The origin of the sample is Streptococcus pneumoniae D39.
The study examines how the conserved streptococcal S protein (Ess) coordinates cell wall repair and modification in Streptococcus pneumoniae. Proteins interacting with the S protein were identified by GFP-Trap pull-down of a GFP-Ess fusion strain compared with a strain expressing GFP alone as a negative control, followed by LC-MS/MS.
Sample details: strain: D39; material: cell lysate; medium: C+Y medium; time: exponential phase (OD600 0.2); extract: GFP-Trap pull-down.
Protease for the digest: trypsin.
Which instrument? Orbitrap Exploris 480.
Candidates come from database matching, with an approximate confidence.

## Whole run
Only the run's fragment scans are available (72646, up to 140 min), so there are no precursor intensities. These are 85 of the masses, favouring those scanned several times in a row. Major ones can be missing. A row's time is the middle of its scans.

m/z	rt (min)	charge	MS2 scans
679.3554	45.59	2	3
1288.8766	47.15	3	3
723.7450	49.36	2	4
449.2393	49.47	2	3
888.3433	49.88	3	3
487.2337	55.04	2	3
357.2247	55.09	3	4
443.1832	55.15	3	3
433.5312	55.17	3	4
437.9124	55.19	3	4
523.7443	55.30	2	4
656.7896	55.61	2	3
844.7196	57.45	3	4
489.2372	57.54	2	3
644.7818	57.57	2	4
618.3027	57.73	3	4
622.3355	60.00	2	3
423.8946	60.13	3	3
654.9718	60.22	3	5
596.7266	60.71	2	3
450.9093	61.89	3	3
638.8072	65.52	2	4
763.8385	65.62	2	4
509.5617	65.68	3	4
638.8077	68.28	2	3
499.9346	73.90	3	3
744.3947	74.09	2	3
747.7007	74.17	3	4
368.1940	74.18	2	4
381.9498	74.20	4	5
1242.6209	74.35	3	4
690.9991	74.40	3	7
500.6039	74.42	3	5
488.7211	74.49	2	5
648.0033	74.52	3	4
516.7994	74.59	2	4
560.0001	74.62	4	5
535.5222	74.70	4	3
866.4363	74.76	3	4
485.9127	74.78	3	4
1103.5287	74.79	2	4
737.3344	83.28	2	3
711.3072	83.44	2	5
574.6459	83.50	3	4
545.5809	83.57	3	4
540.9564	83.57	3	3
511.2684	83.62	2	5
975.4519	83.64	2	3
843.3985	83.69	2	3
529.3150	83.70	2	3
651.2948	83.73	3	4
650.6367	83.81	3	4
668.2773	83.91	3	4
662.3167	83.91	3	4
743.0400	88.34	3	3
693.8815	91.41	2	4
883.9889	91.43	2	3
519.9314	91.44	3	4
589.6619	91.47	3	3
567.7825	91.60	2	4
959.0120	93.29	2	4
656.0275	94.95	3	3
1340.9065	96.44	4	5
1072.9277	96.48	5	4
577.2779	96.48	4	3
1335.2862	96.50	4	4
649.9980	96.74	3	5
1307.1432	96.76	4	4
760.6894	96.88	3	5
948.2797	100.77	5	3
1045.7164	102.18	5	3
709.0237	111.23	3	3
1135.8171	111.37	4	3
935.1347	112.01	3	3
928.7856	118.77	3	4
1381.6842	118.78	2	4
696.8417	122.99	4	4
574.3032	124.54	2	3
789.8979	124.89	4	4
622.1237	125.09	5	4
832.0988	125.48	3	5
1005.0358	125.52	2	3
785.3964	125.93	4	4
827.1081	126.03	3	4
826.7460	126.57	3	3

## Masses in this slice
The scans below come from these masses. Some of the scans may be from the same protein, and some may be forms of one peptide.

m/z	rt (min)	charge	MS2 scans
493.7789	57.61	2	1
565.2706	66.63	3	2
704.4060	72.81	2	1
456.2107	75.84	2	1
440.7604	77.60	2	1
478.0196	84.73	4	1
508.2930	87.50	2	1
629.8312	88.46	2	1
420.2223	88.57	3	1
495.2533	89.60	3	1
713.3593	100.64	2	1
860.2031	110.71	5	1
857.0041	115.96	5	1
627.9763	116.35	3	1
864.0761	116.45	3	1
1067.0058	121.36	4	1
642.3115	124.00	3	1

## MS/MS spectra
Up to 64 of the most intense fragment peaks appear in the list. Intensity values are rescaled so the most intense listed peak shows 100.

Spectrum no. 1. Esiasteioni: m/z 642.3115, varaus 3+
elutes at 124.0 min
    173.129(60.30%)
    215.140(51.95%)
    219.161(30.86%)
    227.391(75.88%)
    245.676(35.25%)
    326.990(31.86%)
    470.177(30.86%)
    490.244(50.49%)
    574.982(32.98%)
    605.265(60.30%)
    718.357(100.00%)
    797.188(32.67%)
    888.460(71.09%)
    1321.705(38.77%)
Rank 1: AHWDLGEDLGILDWER
Reliability: 90%
Alternatives: none
Peak identities:
    173.129(60.30%) (n/a)
    215.140(51.95%) (n/a)
    219.161(30.86%) (n/a)
    227.391(75.88%) (n/a)
    245.676(35.25%) (n/a)
    326.990(31.86%) (n/a)
    470.177(30.86%) (n/a)
    490.244(50.49%) (y3+)
    574.982(32.98%) (n/a)
    605.265(60.30%) (y4+)
    718.357(100.00%) (y5+)
    797.188(32.67%) (n/a)
    888.460(71.09%) (y7+)
    1321.705(38.77%) (n/a)

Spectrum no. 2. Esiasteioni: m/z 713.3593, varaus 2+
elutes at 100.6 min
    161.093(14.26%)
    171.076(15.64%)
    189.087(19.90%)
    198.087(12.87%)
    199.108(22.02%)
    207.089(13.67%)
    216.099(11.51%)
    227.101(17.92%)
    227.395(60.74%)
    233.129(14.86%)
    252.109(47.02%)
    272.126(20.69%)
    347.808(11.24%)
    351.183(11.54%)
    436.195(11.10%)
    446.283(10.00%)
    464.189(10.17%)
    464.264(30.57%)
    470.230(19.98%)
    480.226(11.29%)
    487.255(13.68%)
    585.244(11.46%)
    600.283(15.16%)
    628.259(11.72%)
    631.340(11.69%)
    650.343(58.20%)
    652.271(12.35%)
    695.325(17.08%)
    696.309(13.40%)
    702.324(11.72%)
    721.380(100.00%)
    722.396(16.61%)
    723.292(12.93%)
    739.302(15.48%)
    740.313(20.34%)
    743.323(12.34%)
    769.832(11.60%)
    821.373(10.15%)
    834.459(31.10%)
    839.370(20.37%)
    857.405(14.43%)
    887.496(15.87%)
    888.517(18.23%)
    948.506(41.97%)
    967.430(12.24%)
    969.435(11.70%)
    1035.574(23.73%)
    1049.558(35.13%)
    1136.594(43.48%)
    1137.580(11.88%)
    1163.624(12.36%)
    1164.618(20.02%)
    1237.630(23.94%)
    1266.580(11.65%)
Rank 1: STTSTNIAWAFAR
Reliability: 99%
Alternatives: none
Peak identities:
    161.093(14.26%) (a2+)
    171.076(15.64%) (b2-H2O+)
    189.087(19.90%) (b2+)
    198.087(12.87%) (n/a)
    199.108(22.02%) (n/a)
    207.089(13.67%) (n/a)
    216.099(11.51%) (n/a)
    227.101(17.92%) (n/a)
    227.395(60.74%) (n/a)
    233.129(14.86%) (n/a)
    252.109(47.02%) (n/a)
    272.126(20.69%) (b3-H2O+)
    347.808(11.24%) (n/a)
    351.183(11.54%) (n/a)
    436.195(11.10%) (n/a)
    446.283(10.00%) (n/a)
    464.189(10.17%) (n/a)
    464.264(30.57%) (y4+)
    470.230(19.98%) (n/a)
    480.226(11.29%) (n/a)
    487.255(13.68%) (n/a)
    585.244(11.46%) (n/a)
    600.283(15.16%) (n/a)
    628.259(11.72%) (n/a)
    631.340(11.69%) (n/a)
    650.343(58.20%) (y5+)
    652.271(12.35%) (n/a)
    695.325(17.08%) (n/a)
    696.309(13.40%) (n/a)
    702.324(11.72%) (n/a)
    721.380(100.00%) (y6+)
    722.396(16.61%) (n/a)
    723.292(12.93%) (n/a)
    739.302(15.48%) (n/a)
    740.313(20.34%) (n/a)
    743.323(12.34%) (n/a)
    769.832(11.60%) (n/a)
    821.373(10.15%) (n/a)
    834.459(31.10%) (y7+)
    839.370(20.37%) (n/a)
    857.405(14.43%) (n/a)
    887.496(15.87%) (n/a)
    888.517(18.23%) (n/a)
    948.506(41.97%) (y8+)
    967.430(12.24%) (n/a)
    969.435(11.70%) (n/a)
    1035.574(23.73%) (n/a)
    1049.558(35.13%) (y9+)
    1136.594(43.48%) (y10+)
    1137.580(11.88%) (n/a)
    1163.624(12.36%) (n/a)
    1164.618(20.02%) (n/a)
    1237.630(23.94%) (y11+)
    1266.580(11.65%) (n/a)

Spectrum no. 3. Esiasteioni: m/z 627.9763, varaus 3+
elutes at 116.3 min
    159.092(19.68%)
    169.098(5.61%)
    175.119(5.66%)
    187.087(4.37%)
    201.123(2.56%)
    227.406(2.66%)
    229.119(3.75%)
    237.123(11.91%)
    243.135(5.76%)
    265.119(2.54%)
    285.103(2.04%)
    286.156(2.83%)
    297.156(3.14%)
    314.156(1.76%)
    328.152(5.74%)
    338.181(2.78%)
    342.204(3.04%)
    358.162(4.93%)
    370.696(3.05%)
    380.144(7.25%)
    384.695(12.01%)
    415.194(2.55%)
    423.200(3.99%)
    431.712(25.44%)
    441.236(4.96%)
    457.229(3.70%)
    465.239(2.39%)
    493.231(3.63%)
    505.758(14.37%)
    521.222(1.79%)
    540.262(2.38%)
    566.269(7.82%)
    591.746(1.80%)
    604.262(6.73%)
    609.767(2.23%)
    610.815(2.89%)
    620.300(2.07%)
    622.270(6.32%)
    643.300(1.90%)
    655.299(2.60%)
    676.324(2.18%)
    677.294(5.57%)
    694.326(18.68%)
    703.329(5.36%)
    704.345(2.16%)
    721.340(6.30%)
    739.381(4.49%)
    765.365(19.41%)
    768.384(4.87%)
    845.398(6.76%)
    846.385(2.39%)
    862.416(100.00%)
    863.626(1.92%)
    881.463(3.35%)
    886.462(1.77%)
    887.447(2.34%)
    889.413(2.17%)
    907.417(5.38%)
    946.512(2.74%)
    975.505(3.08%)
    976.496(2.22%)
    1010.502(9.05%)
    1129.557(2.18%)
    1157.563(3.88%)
Rank 1: TYDLEVWIPAQNNYR
Reliability: 99%
Alternatives: none
Peak identities:
    159.092(19.68%) (immonium W)
    169.098(5.61%) (int(PA))
    175.119(5.66%) (y1+)
    187.087(4.37%) (n/a)
    201.123(2.56%) (int(DL-CO))
    227.406(2.66%) (n/a)
    229.119(3.75%) (int(DL))
    237.123(11.91%) (a2+)
    243.135(5.76%) (int(LE))
    265.119(2.54%) (b2+)
    285.103(2.04%) (n/a)
    286.156(2.83%) (int(VW))
    297.156(3.14%) (int(PAQ))
    314.156(1.76%) (n/a)
    328.152(5.74%) (n/a)
    338.181(2.78%) (y2+)
    342.204(3.04%) (int(LEV))
    358.162(4.93%) (int(DLE))
    370.696(3.05%) (n/a)
    380.144(7.25%) (b3+)
    384.695(12.01%) (n/a)
    415.194(2.55%) (int(EVW))
    423.200(3.99%) (y7-NH3++)
    431.712(25.44%) (y7++)
    441.236(4.96%) (n/a)
    457.229(3.70%) (int(DLEV))
    465.239(2.39%) (n/a)
    493.231(3.63%) (b4+)
    505.758(14.37%) (n/a)
    521.222(1.79%) (int(YDLE))
    540.262(2.38%) (n/a)
    566.269(7.82%) (y4+)
    591.746(1.80%) (n/a)
    604.262(6.73%) (b5-H2O+)
    609.767(2.23%) (n/a)
    610.815(2.89%) (n/a)
    620.300(2.07%) (n/a)
    622.270(6.32%) (b5+)
    643.300(1.90%) (n/a)
    655.299(2.60%) (n/a)
    676.324(2.18%) (n/a)
    677.294(5.57%) (y5-NH3+)
    694.326(18.68%) (y5+)
    703.329(5.36%) (b6-H2O+)
    704.345(2.16%) (n/a)
    721.340(6.30%) (b6+)
    739.381(4.49%) (n/a)
    765.365(19.41%) (y6+)
    768.384(4.87%) (n/a)
    845.398(6.76%) (y7-NH3+)
    846.385(2.39%) (n/a)
    862.416(100.00%) (y7+)
    863.626(1.92%) (n/a)
    881.463(3.35%) (n/a)
    886.462(1.77%) (n/a)
    887.447(2.34%) (n/a)
    889.413(2.17%) (b7-H2O+)
    907.417(5.38%) (b7+)
    946.512(2.74%) (n/a)
    975.505(3.08%) (y8+)
    976.496(2.22%) (n/a)
    1010.502(9.05%) (n/a)
    1129.557(2.18%) (n/a)
    1157.563(3.88%) (n/a)

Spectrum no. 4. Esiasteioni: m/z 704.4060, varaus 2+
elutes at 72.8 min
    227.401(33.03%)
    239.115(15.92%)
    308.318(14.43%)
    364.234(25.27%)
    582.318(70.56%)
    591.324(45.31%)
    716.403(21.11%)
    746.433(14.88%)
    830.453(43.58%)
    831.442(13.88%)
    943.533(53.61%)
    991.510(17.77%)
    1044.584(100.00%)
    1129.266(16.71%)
Rank 1: LLHTLNGSGLAVGR
Reliability: 90%
Alternatives: none
Peak identities:
    227.401(33.03%) (n/a)
    239.115(15.92%) (int(HT))
    308.318(14.43%) (n/a)
    364.234(25.27%) (b3+)
    582.318(70.56%) (y12-H2O++)
    591.324(45.31%) (y12++)
    716.403(21.11%) (y8+)
    746.433(14.88%) (n/a)
    830.453(43.58%) (y9+)
    831.442(13.88%) (n/a)
    943.533(53.61%) (y10+)
    991.510(17.77%) (n/a)
    1044.584(100.00%) (y11+)
    1129.266(16.71%) (n/a)

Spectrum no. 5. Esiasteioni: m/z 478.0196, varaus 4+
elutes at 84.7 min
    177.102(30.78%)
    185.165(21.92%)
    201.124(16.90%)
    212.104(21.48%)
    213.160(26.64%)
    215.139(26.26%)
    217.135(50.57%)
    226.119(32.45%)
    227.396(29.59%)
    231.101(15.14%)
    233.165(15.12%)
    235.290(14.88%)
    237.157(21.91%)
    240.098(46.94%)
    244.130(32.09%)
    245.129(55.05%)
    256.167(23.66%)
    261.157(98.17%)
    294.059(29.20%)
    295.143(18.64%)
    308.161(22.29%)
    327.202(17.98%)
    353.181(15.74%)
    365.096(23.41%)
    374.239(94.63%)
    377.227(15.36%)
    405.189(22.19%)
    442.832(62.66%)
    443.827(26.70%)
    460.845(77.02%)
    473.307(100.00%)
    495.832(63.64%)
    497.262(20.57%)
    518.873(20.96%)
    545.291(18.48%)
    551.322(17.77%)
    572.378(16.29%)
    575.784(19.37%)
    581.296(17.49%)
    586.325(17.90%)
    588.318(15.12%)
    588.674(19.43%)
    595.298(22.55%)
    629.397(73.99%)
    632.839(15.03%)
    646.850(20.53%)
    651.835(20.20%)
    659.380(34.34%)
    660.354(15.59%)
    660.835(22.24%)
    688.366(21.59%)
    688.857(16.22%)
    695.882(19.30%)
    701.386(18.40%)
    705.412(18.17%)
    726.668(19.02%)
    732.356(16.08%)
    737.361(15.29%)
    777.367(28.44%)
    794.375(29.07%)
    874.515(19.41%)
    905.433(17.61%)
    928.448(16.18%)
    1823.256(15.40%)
Rank 1: EQLEHTGKPFLGVVLNK
Reliability: 98%
Alternatives: none
Peak identities:
    177.102(30.78%) (n/a)
    185.165(21.92%) (n/a)
    201.124(16.90%) (n/a)
    212.104(21.48%) (n/a)
    213.160(26.64%) (n/a)
    215.139(26.26%) (n/a)
    217.135(50.57%) (n/a)
    226.119(32.45%) (n/a)
    227.396(29.59%) (n/a)
    231.101(15.14%) (n/a)
    233.165(15.12%) (n/a)
    235.290(14.88%) (n/a)
    237.157(21.91%) (y4++)
    240.098(46.94%) (b2-H2O+)
    244.130(32.09%) (y2-NH3+)
    245.129(55.05%) (n/a)
    256.167(23.66%) (int(GVV))
    261.157(98.17%) (y2+)
    294.059(29.20%) (n/a)
    295.143(18.64%) (n/a)
    308.161(22.29%) (n/a)
    327.202(17.98%) (int(VLN))
    353.181(15.74%) (b3-H2O+)
    365.096(23.41%) (n/a)
    374.239(94.63%) (y3+)
    377.227(15.36%) (n/a)
    405.189(22.19%) (n/a)
    442.832(62.66%) (n/a)
    443.827(26.70%) (n/a)
    460.845(77.02%) (n/a)
    473.307(100.00%) (y4+)
    495.832(63.64%) (n/a)
    497.262(20.57%) (n/a)
    518.873(20.96%) (n/a)
    545.291(18.48%) (n/a)
    551.322(17.77%) (y15+++)
    572.378(16.29%) (y5+)
    575.784(19.37%) (b10-NH3++)
    581.296(17.49%) (n/a)
    586.325(17.90%) (n/a)
    588.318(15.12%) (b16+++)
    588.674(19.43%) (n/a)
    595.298(22.55%) (n/a)
    629.397(73.99%) (y6+)
    632.839(15.03%) (n/a)
    646.850(20.53%) (n/a)
    651.835(20.20%) (n/a)
    659.380(34.34%) (n/a)
    660.354(15.59%) (n/a)
    660.835(22.24%) (b12-NH3++)
    688.366(21.59%) (n/a)
    688.857(16.22%) (n/a)
    695.882(19.30%) (n/a)
    701.386(18.40%) (n/a)
    705.412(18.17%) (y13++)
    726.668(19.02%) (n/a)
    732.356(16.08%) (n/a)
    737.361(15.29%) (n/a)
    777.367(28.44%) (n/a)
    794.375(29.07%) (n/a)
    874.515(19.41%) (n/a)
    905.433(17.61%) (b8-H2O+)
    928.448(16.18%) (n/a)
    1823.256(15.40%) (n/a)

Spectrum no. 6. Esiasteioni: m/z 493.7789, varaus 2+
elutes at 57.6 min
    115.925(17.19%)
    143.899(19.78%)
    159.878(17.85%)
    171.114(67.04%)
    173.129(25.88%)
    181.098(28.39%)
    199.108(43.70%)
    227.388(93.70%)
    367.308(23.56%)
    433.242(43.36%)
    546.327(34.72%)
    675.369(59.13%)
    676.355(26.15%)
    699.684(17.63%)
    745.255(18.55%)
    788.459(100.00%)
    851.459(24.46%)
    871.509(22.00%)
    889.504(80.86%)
Rank 1: PTLEISQAK
Reliability: 99%
Alternatives: none
Peak identities:
    115.925(17.19%) (n/a)
    143.899(19.78%) (n/a)
    159.878(17.85%) (n/a)
    171.114(67.04%) (a2+)
    173.129(25.88%) (n/a)
    181.098(28.39%) (b2-H2O+)
    199.108(43.70%) (b2+)
    227.388(93.70%) (n/a)
    367.308(23.56%) (n/a)
    433.242(43.36%) (y4+)
    546.327(34.72%) (y5+)
    675.369(59.13%) (y6+)
    676.355(26.15%) (n/a)
    699.684(17.63%) (n/a)
    745.255(18.55%) (n/a)
    788.459(100.00%) (y7+)
    851.459(24.46%) (n/a)
    871.509(22.00%) (n/a)
    889.504(80.86%) (y8+)

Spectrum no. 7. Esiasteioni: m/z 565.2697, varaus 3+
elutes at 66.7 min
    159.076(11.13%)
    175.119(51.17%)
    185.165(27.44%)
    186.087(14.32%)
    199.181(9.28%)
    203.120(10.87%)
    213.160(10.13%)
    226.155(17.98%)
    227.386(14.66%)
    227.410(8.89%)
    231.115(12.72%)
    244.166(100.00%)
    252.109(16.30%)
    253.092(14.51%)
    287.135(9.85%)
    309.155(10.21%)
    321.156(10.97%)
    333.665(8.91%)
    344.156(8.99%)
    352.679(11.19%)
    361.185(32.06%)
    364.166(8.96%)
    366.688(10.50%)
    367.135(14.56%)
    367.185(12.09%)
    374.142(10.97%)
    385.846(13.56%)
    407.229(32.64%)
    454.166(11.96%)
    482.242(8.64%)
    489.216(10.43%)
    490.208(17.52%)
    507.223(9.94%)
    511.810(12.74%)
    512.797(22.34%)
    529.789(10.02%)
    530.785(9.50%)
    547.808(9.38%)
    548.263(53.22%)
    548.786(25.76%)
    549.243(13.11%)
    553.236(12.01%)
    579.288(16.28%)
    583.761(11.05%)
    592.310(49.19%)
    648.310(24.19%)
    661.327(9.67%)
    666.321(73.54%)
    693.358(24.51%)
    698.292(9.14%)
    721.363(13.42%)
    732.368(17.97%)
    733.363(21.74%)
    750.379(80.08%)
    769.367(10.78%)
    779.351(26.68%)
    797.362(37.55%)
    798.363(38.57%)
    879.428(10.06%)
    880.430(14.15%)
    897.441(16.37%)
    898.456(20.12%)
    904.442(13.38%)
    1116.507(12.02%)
Rank 1: IVNHDSMFGTGQYPK
Reliability: 99%
Alternatives: none
Peak identities:
    159.076(11.13%) (int(GT))
    175.119(51.17%) (n/a)
    185.165(27.44%) (a2+)
    186.087(14.32%) (int(GQ))
    199.181(9.28%) (n/a)
    203.120(10.87%) (n/a)
    213.160(10.13%) (b2+)
    226.155(17.98%) (y2-H2O+)
    227.386(14.66%) (n/a)
    227.410(8.89%) (n/a)
    231.115(12.72%) (n/a)
    244.166(100.00%) (y2+)
    252.109(16.30%) (int(NH))
    253.092(14.51%) (int(HD))
    287.135(9.85%) (int(TGQ))
    309.155(10.21%) (n/a)
    321.156(10.97%) (n/a)
    333.665(8.91%) (b6++)
    344.156(8.99%) (int(GTGQ))
    352.679(11.19%) (n/a)
    361.185(32.06%) (n/a)
    364.166(8.96%) (n/a)
    366.688(10.50%) (y7-H2O++)
    367.135(14.56%) (int(NHD))
    367.185(12.09%) (n/a)
    374.142(10.97%) (n/a)
    385.846(13.56%) (n/a)
    407.229(32.64%) (y3+)
    454.166(11.96%) (int(NHDS))
    482.242(8.64%) (n/a)
    489.216(10.43%) (n/a)
    490.208(17.52%) (n/a)
    507.223(9.94%) (n/a)
    511.810(12.74%) (n/a)
    512.797(22.34%) (n/a)
    529.789(10.02%) (n/a)
    530.785(9.50%) (n/a)
    547.808(9.38%) (n/a)
    548.263(53.22%) (n/a)
    548.786(25.76%) (n/a)
    549.243(13.11%) (n/a)
    553.236(12.01%) (n/a)
    579.288(16.28%) (b5+)
    583.761(11.05%) (n/a)
    592.310(49.19%) (y5+)
    648.310(24.19%) (b6-H2O+)
    661.327(9.67%) (n/a)
    666.321(73.54%) (b6+)
    693.358(24.51%) (y6+)
    698.292(9.14%) (n/a)
    721.363(13.42%) (n/a)
    732.368(17.97%) (y7-H2O+)
    733.363(21.74%) (n/a)
    750.379(80.08%) (y7+)
    769.367(10.78%) (a7+)
    779.351(26.68%) (b7-H2O+)
    797.362(37.55%) (b7+)
    798.363(38.57%) (b7+ isotope)
    879.428(10.06%) (n/a)
    880.430(14.15%) (n/a)
    897.441(16.37%) (y8+)
    898.456(20.12%) (n/a)
    904.442(13.38%) (n/a)
    1116.507(12.02%) (n/a)

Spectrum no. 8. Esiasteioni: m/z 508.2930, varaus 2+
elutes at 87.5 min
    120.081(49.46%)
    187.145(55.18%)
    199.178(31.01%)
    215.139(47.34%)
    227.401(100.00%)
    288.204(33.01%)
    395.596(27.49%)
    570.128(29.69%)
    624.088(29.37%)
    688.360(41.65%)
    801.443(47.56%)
Rank 1: TLLIDGDIR
Reliability: 85%
Alternatives: none
Peak identities:
    120.081(49.46%) (n/a)
    187.145(55.18%) (a2+)
    199.178(31.01%) (n/a)
    215.139(47.34%) (b2+)
    227.401(100.00%) (n/a)
    288.204(33.01%) (y2+)
    395.596(27.49%) (n/a)
    570.128(29.69%) (n/a)
    624.088(29.37%) (n/a)
    688.360(41.65%) (y6+)
    801.443(47.56%) (y7+)

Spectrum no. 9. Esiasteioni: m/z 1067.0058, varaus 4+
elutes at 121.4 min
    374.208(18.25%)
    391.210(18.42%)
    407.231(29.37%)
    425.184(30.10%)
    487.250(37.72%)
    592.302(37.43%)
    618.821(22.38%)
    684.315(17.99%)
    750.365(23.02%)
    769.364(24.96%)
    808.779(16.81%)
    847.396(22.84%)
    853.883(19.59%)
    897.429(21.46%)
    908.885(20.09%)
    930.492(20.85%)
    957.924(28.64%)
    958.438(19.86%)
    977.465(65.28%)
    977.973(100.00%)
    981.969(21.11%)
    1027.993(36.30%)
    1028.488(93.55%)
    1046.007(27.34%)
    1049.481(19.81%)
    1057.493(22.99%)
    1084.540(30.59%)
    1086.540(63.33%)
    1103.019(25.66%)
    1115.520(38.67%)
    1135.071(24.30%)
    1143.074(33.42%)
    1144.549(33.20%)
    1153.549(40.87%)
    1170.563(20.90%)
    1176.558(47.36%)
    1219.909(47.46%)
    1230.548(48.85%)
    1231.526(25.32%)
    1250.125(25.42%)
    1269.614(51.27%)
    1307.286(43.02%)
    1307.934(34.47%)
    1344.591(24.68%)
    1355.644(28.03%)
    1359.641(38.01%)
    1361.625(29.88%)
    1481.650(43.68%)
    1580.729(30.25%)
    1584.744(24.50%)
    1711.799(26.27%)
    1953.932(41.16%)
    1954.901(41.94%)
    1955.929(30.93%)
Relative to scan 7, this peptide measures about 2571.21 Da heavier. Shared peaks include scan 7's y3+, y5+, y7+ and y8+.
Rank 1: AIYNFMLDEHGKEGYTEVITPYIVNHDSMFGTGQYPK
Reliability: 90%
Alternatives: none
Peak identities:
    374.208(18.25%) (int(PYI))
    391.210(18.42%) (n/a)
    407.231(29.37%) (y3+)
    425.184(30.10%) (int(YNF))
    487.250(37.72%) (n/a)
    592.302(37.43%) (y5+)
    618.821(22.38%) (n/a)
    684.315(17.99%) (y12++)
    750.365(23.02%) (y7+)
    769.364(24.96%) (n/a)
    808.779(16.81%) (n/a)
    847.396(22.84%) (y15++)
    853.883(19.59%) (n/a)
    897.429(21.46%) (y8+)
    908.885(20.09%) (n/a)
    930.492(20.85%) (n/a)
    957.924(28.64%) (n/a)
    958.438(19.86%) (n/a)
    977.465(65.28%) (y17++)
    977.973(100.00%) (y17++ isotope)
    981.969(21.11%) (n/a)
    1027.993(36.30%) (y18++)
    1028.488(93.55%) (y9+)
    1046.007(27.34%) (n/a)
    1049.481(19.81%) (b18++)
    1057.493(22.99%) (n/a)
    1084.540(30.59%) (y19++)
    1086.540(63.33%) (n/a)
    1103.019(25.66%) (n/a)
    1115.520(38.67%) (y10+)
    1135.071(24.30%) (n/a)
    1143.074(33.42%) (n/a)
    1144.549(33.20%) (n/a)
    1153.549(40.87%) (n/a)
    1170.563(20.90%) (n/a)
    1176.558(47.36%) (n/a)
    1219.909(47.46%) (n/a)
    1230.548(48.85%) (y11+)
    1231.526(25.32%) (n/a)
    1250.125(25.42%) (n/a)
    1269.614(51.27%) (n/a)
    1307.286(43.02%) (n/a)
    1307.934(34.47%) (n/a)
    1344.591(24.68%) (n/a)
    1355.644(28.03%) (n/a)
    1359.641(38.01%) (n/a)
    1361.625(29.88%) (n/a)
    1481.650(43.68%) (y13+)
    1580.729(30.25%) (y14+)
    1584.744(24.50%) (y28++)
    1711.799(26.27%) (n/a)
    1953.932(41.16%) (y17+)
    1954.901(41.94%) (n/a)
    1955.929(30.93%) (n/a)

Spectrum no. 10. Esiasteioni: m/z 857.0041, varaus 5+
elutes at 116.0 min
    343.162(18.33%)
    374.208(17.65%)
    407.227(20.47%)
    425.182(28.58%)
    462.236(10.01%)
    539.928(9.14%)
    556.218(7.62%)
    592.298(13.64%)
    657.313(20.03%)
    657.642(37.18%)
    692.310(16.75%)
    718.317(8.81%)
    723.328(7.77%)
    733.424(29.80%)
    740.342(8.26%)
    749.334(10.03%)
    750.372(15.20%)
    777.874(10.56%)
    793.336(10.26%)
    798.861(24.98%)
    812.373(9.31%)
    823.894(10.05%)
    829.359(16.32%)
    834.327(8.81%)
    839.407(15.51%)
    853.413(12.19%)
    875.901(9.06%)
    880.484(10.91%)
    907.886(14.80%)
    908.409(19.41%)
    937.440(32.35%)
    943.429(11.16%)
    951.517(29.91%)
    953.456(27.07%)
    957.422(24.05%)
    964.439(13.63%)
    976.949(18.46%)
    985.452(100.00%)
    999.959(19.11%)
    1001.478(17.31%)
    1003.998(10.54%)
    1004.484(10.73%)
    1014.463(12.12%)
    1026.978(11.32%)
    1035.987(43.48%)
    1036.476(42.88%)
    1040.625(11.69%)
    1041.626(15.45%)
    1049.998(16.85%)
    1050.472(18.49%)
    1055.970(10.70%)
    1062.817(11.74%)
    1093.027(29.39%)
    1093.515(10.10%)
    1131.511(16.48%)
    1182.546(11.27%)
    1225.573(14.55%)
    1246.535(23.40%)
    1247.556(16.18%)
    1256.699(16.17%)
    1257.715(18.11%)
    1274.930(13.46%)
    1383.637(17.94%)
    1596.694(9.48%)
Compared with scan 9, this peptide measures about 15.99 Da heavier. The peaks in common include that scan's y3+, y5+ and y7+. Shifted by that mass, divided by the ion's charge: scan 9's y10+ to 1131.511, y11+ to 1246.535, y12++ to 692.310, y14+ to 1596.694, y17++ to 985.452.
Rank 1: AIYNFMLDEHGKEGYTEVITPYIVNHDSM[Oxidation]FGTGQYPK
Reliability: 90%
Alternatives: none
Peak identities:
    343.162(18.33%) (n/a)
    374.208(17.65%) (int(PYI))
    407.227(20.47%) (y3+)
    425.182(28.58%) (int(YNF))
    462.236(10.01%) (b4+)
    539.928(9.14%) (n/a)
    556.218(7.62%) (int(YNFM))
    592.298(13.64%) (y5+)
    657.313(20.03%) (y17+++)
    657.642(37.18%) (y17+++ isotope)
    692.310(16.75%) (y12++)
    718.317(8.81%) (n/a)
    723.328(7.77%) (b6-NH3+)
    733.424(29.80%) (n/a)
    740.342(8.26%) (b6+)
    749.334(10.03%) (y13++)
    750.372(15.20%) (y7+)
    777.874(10.56%) (n/a)
    793.336(10.26%) (n/a)
    798.861(24.98%) (y14++)
    812.373(9.31%) (n/a)
    823.894(10.05%) (n/a)
    829.359(16.32%) (n/a)
    834.327(8.81%) (n/a)
    839.407(15.51%) (n/a)
    853.413(12.19%) (b7+)
    875.901(9.06%) (b15-H2O++)
    880.484(10.91%) (n/a)
    907.886(14.80%) (n/a)
    908.409(19.41%) (n/a)
    937.440(32.35%) (n/a)
    943.429(11.16%) (n/a)
    951.517(29.91%) (n/a)
    953.456(27.07%) (y17-CH4SO++)
    957.422(24.05%) (n/a)
    964.439(13.63%) (n/a)
    976.949(18.46%) (y17-NH3++)
    985.452(100.00%) (y17++)
    999.959(19.11%) (b17++)
    1001.478(17.31%) (n/a)
    1003.998(10.54%) (n/a)
    1004.484(10.73%) (n/a)
    1014.463(12.12%) (n/a)
    1026.978(11.32%) (y18-H2O++)
    1035.987(43.48%) (y18++)
    1036.476(42.88%) (n/a)
    1040.625(11.69%) (n/a)
    1041.626(15.45%) (n/a)
    1049.998(16.85%) (n/a)
    1050.472(18.49%) (n/a)
    1055.970(10.70%) (n/a)
    1062.817(11.74%) (n/a)
    1093.027(29.39%) (n/a)
    1093.515(10.10%) (n/a)
    1131.511(16.48%) (y10+)
    1182.546(11.27%) (y11-CH4SO+)
    1225.573(14.55%) (n/a)
    1246.535(23.40%) (y11+)
    1247.556(16.18%) (n/a)
    1256.699(16.17%) (n/a)
    1257.715(18.11%) (n/a)
    1274.930(13.46%) (n/a)
    1383.637(17.94%) (n/a)
    1596.694(9.48%) (y14+)

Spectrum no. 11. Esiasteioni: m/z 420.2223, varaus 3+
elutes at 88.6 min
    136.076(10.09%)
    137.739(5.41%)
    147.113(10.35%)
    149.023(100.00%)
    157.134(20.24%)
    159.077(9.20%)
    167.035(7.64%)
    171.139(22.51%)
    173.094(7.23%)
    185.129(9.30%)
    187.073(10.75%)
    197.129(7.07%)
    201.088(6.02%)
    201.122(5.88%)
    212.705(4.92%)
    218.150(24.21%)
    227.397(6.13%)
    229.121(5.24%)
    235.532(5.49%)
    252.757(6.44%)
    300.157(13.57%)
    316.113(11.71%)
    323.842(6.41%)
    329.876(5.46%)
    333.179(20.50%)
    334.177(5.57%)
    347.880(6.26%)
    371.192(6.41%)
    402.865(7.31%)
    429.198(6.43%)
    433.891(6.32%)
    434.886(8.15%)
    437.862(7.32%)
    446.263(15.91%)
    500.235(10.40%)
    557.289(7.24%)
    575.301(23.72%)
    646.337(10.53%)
Rank 1: ALDAELAEIDAK
Reliability: 99%
Alternatives: none
Peak identities:
    136.076(10.09%) (n/a)
    137.739(5.41%) (n/a)
    147.113(10.35%) (y1+)
    149.023(100.00%) (n/a)
    157.134(20.24%) (a2+)
    159.077(9.20%) (n/a)
    167.035(7.64%) (n/a)
    171.139(22.51%) (n/a)
    173.094(7.23%) (n/a)
    185.129(9.30%) (b2+)
    187.073(10.75%) (n/a)
    197.129(7.07%) (n/a)
    201.088(6.02%) (n/a)
    201.122(5.88%) (y2-NH3+)
    212.705(4.92%) (n/a)
    218.150(24.21%) (y2+)
    227.397(6.13%) (n/a)
    229.121(5.24%) (n/a)
    235.532(5.49%) (n/a)
    252.757(6.44%) (n/a)
    300.157(13.57%) (b3+)
    316.113(11.71%) (int(DAE))
    323.842(6.41%) (n/a)
    329.876(5.46%) (n/a)
    333.179(20.50%) (y3+)
    334.177(5.57%) (n/a)
    347.880(6.26%) (n/a)
    371.192(6.41%) (b4+)
    402.865(7.31%) (n/a)
    429.198(6.43%) (int(LDAE))
    433.891(6.32%) (n/a)
    434.886(8.15%) (n/a)
    437.862(7.32%) (n/a)
    446.263(15.91%) (y4+)
    500.235(10.40%) (b5+)
    557.289(7.24%) (y5-H2O+)
    575.301(23.72%) (y5+)
    646.337(10.53%) (y6+)

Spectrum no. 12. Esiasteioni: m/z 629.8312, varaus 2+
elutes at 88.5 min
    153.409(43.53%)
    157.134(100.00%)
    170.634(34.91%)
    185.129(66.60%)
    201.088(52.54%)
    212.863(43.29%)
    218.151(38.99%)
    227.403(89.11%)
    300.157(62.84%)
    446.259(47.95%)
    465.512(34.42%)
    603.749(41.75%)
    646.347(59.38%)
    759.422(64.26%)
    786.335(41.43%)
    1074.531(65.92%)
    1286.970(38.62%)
The same neutral mass as scan 11, in a different charge state and at about the same time. The peaks in common include that scan's b2+, b3+, y2+, y4+ and y6+.
Rank 1: ALDAELAEIDAK
Reliability: 99%
Alternatives: none
Peak identities:
    153.409(43.53%) (n/a)
    157.134(100.00%) (a2+)
    170.634(34.91%) (n/a)
    185.129(66.60%) (b2+)
    201.088(52.54%) (int(AE))
    212.863(43.29%) (n/a)
    218.151(38.99%) (y2+)
    227.403(89.11%) (n/a)
    300.157(62.84%) (b3+)
    446.259(47.95%) (y4+)
    465.512(34.42%) (n/a)
    603.749(41.75%) (n/a)
    646.347(59.38%) (y6+)
    759.422(64.26%) (y7+)
    786.335(41.43%) (n/a)
    1074.531(65.92%) (y10+)
    1286.970(38.62%) (n/a)

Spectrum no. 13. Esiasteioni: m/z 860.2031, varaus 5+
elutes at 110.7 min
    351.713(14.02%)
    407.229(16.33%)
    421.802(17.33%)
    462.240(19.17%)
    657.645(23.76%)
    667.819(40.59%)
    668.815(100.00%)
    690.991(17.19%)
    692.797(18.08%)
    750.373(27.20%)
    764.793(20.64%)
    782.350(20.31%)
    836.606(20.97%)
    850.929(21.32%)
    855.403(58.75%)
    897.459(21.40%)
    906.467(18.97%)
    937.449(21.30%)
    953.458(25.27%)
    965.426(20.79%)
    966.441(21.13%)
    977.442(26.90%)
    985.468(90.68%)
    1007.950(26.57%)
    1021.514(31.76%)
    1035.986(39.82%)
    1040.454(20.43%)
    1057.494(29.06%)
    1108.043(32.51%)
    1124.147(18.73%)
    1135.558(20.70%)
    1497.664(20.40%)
Relative to scan 10, the neutral mass is about 15.99 Da heavier. The peaks in common include that scan's b4+, y3+, y7+, y17++ and y18++. Shifted by that mass, divided by the ion's charge: scan 10's b17++ to 1007.950.
Rank 1: AIYNFM[Oxidation]LDEHGKEGYTEVITPYIVNHDSM[Oxidation]FGTGQYPK
Reliability: 90%
Alternatives: none
Peak identities:
    351.713(14.02%) (n/a)
    407.229(16.33%) (y3+)
    421.802(17.33%) (n/a)
    462.240(19.17%) (b4+)
    657.645(23.76%) (n/a)
    667.819(40.59%) (n/a)
    668.815(100.00%) (n/a)
    690.991(17.19%) (y18+++)
    692.797(18.08%) (n/a)
    750.373(27.20%) (y7+)
    764.793(20.64%) (n/a)
    782.350(20.31%) (n/a)
    836.606(20.97%) (n/a)
    850.929(21.32%) (n/a)
    855.403(58.75%) (y15++)
    897.459(21.40%) (y8+)
    906.467(18.97%) (n/a)
    937.449(21.30%) (n/a)
    953.458(25.27%) (y17-CH4SO++)
    965.426(20.79%) (n/a)
    966.441(21.13%) (b8-H2O+)
    977.442(26.90%) (n/a)
    985.468(90.68%) (y17++)
    1007.950(26.57%) (b17++)
    1021.514(31.76%) (n/a)
    1035.986(39.82%) (y18++)
    1040.454(20.43%) (n/a)
    1057.494(29.06%) (b18++)
    1108.043(32.51%) (n/a)
    1124.147(18.73%) (n/a)
    1135.558(20.70%) (n/a)
    1497.664(20.40%) (y13+)

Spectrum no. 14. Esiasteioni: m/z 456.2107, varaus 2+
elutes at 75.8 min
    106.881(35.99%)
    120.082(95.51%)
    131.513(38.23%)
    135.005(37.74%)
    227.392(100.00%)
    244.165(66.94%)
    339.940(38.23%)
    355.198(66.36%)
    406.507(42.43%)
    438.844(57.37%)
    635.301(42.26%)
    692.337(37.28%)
Rank 1: EFDFEPK
Reliability: 90%
Alternatives: none
Peak identities:
    106.881(35.99%) (n/a)
    120.082(95.51%) (immonium F)
    131.513(38.23%) (n/a)
    135.005(37.74%) (n/a)
    227.392(100.00%) (n/a)
    244.165(66.94%) (y2+)
    339.940(38.23%) (n/a)
    355.198(66.36%) (y3-H2O+)
    406.507(42.43%) (n/a)
    438.844(57.37%) (n/a)
    635.301(42.26%) (y5+)
    692.337(37.28%) (n/a)

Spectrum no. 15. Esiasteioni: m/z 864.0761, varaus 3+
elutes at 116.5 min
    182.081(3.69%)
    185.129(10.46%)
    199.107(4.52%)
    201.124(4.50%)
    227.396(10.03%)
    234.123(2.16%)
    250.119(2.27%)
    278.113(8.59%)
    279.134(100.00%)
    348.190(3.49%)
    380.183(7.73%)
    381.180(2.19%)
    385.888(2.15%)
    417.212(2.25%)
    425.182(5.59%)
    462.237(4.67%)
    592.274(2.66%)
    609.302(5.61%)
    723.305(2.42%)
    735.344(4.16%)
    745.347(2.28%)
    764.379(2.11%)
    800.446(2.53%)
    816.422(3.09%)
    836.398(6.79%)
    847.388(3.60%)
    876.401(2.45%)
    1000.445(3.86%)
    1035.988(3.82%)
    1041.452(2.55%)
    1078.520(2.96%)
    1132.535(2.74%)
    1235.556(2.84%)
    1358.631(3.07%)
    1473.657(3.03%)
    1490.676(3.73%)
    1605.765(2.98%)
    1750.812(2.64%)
Rank 1: AIYNFMLDEHGKEGYTEVITPY
Reliability: 90%
Alternatives: none
Peak identities:
    182.081(3.69%) (y1+)
    185.129(10.46%) (b2+)
    199.107(4.52%) (int(TP))
    201.124(4.50%) (n/a)
    227.396(10.03%) (n/a)
    234.123(2.16%) (n/a)
    250.119(2.27%) (int(YN-CO))
    278.113(8.59%) (int(YN))
    279.134(100.00%) (y2+)
    348.190(3.49%) (b3+)
    380.183(7.73%) (y3+)
    381.180(2.19%) (n/a)
    385.888(2.15%) (n/a)
    417.212(2.25%) (n/a)
    425.182(5.59%) (int(YNF))
    462.237(4.67%) (b4+)
    592.274(2.66%) (b5-NH3+)
    609.302(5.61%) (b5+)
    723.305(2.42%) (n/a)
    735.344(4.16%) (n/a)
    745.347(2.28%) (n/a)
    764.379(2.11%) (n/a)
    800.446(2.53%) (n/a)
    816.422(3.09%) (n/a)
    836.398(6.79%) (b7-NH3+)
    847.388(3.60%) (n/a)
    876.401(2.45%) (b15-NH3++)
    1000.445(3.86%) (n/a)
    1035.988(3.82%) (n/a)
    1041.452(2.55%) (n/a)
    1078.520(2.96%) (n/a)
    1132.535(2.74%) (n/a)
    1235.556(2.84%) (n/a)
    1358.631(3.07%) (n/a)
    1473.657(3.03%) (n/a)
    1490.676(3.73%) (n/a)
    1605.765(2.98%) (n/a)
    1750.812(2.64%) (b15-H2O+)

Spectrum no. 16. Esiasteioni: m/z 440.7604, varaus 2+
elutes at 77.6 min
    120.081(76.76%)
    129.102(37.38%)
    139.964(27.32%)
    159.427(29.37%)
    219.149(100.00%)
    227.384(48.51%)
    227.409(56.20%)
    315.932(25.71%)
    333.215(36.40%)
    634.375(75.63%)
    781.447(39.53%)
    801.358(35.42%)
Rank 1: VFSITSVK
Reliability: 90%
Alternatives: none
Peak identities:
    120.081(76.76%) (immonium F)
    129.102(37.38%) (y1-H2O+)
    139.964(27.32%) (n/a)
    159.427(29.37%) (n/a)
    219.149(100.00%) (a2+)
    227.384(48.51%) (n/a)
    227.409(56.20%) (n/a)
    315.932(25.71%) (n/a)
    333.215(36.40%) (y3+)
    634.375(75.63%) (y6+)
    781.447(39.53%) (y7+)
    801.358(35.42%) (n/a)

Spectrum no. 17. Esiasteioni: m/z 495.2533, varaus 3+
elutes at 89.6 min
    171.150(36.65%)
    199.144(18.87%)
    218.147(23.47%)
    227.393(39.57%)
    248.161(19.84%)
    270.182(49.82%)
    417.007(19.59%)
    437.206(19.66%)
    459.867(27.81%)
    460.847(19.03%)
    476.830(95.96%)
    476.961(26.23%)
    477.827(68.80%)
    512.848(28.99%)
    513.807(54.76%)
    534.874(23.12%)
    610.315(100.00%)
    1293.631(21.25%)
Rank 1: VVALSTGDMGFSATK
Reliability: 90%
Alternatives: none
Peak identities:
    171.150(36.65%) (a2+)
    199.144(18.87%) (b2+)
    218.147(23.47%) (n/a)
    227.393(39.57%) (n/a)
    248.161(19.84%) (y2+)
    270.182(49.82%) (b3+)
    417.007(19.59%) (n/a)
    437.206(19.66%) (n/a)
    459.867(27.81%) (n/a)
    460.847(19.03%) (n/a)
    476.830(95.96%) (n/a)
    476.961(26.23%) (n/a)
    477.827(68.80%) (n/a)
    512.848(28.99%) (n/a)
    513.807(54.76%) (n/a)
    534.874(23.12%) (n/a)
    610.315(100.00%) (y6+)
    1293.631(21.25%) (n/a)

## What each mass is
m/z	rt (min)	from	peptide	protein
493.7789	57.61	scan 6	PTLEISQAK	cps2D
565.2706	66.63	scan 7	IVNHDSMFGTGQYPK	serS
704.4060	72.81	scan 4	LLHTLNGSGLAVGR	serS
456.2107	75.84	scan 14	EFDFEPK	serS
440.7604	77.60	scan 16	VFSITSVK	cps2D
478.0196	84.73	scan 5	EQLEHTGKPFLGVVLNK	cps2D
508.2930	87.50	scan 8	TLLIDGDIR	cps2D
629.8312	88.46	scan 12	ALDAELAEIDAK	serS
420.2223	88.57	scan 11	ALDAELAEIDAK	serS
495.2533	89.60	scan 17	VVALSTGDMGFSATK	serS
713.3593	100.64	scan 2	STTSTNIAWAFAR	cps2D
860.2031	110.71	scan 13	AIYNFM[Oxidation]LDEHGKEGYTEVITPYIVNHDSM[Oxidation]FGTGQYPK	serS
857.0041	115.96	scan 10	AIYNFMLDEHGKEGYTEVITPYIVNHDSM[Oxidation]FGTGQYPK	serS
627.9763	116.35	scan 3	TYDLEVWIPAQNNYR	serS
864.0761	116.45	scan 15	AIYNFMLDEHGKEGYTEVITPY	serS
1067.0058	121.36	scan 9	AIYNFMLDEHGKEGYTEVITPYIVNHDSMFGTGQYPK	serS
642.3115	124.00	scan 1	AHWDLGEDLGILDWER	serS

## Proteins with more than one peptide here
- Scans 1, 3, 4, 7, 9, 10, 11, 12, 13, 14, 15 and 17: 9 peptides of Serine--tRNA ligase (serS, Q04M63). These scans cover residues 85-96, 132-154, 176-212, 318-347 and 377-390 of its 424 residues.
- Scans 2, 5, 6, 8 and 16: 5 peptides of Tyrosine-protein kinase CpsD (cps2D, Q9ZII6). These scans cover residues 2-10, 37-44, 50-62, 67-75 and 191-207 of its 226 residues.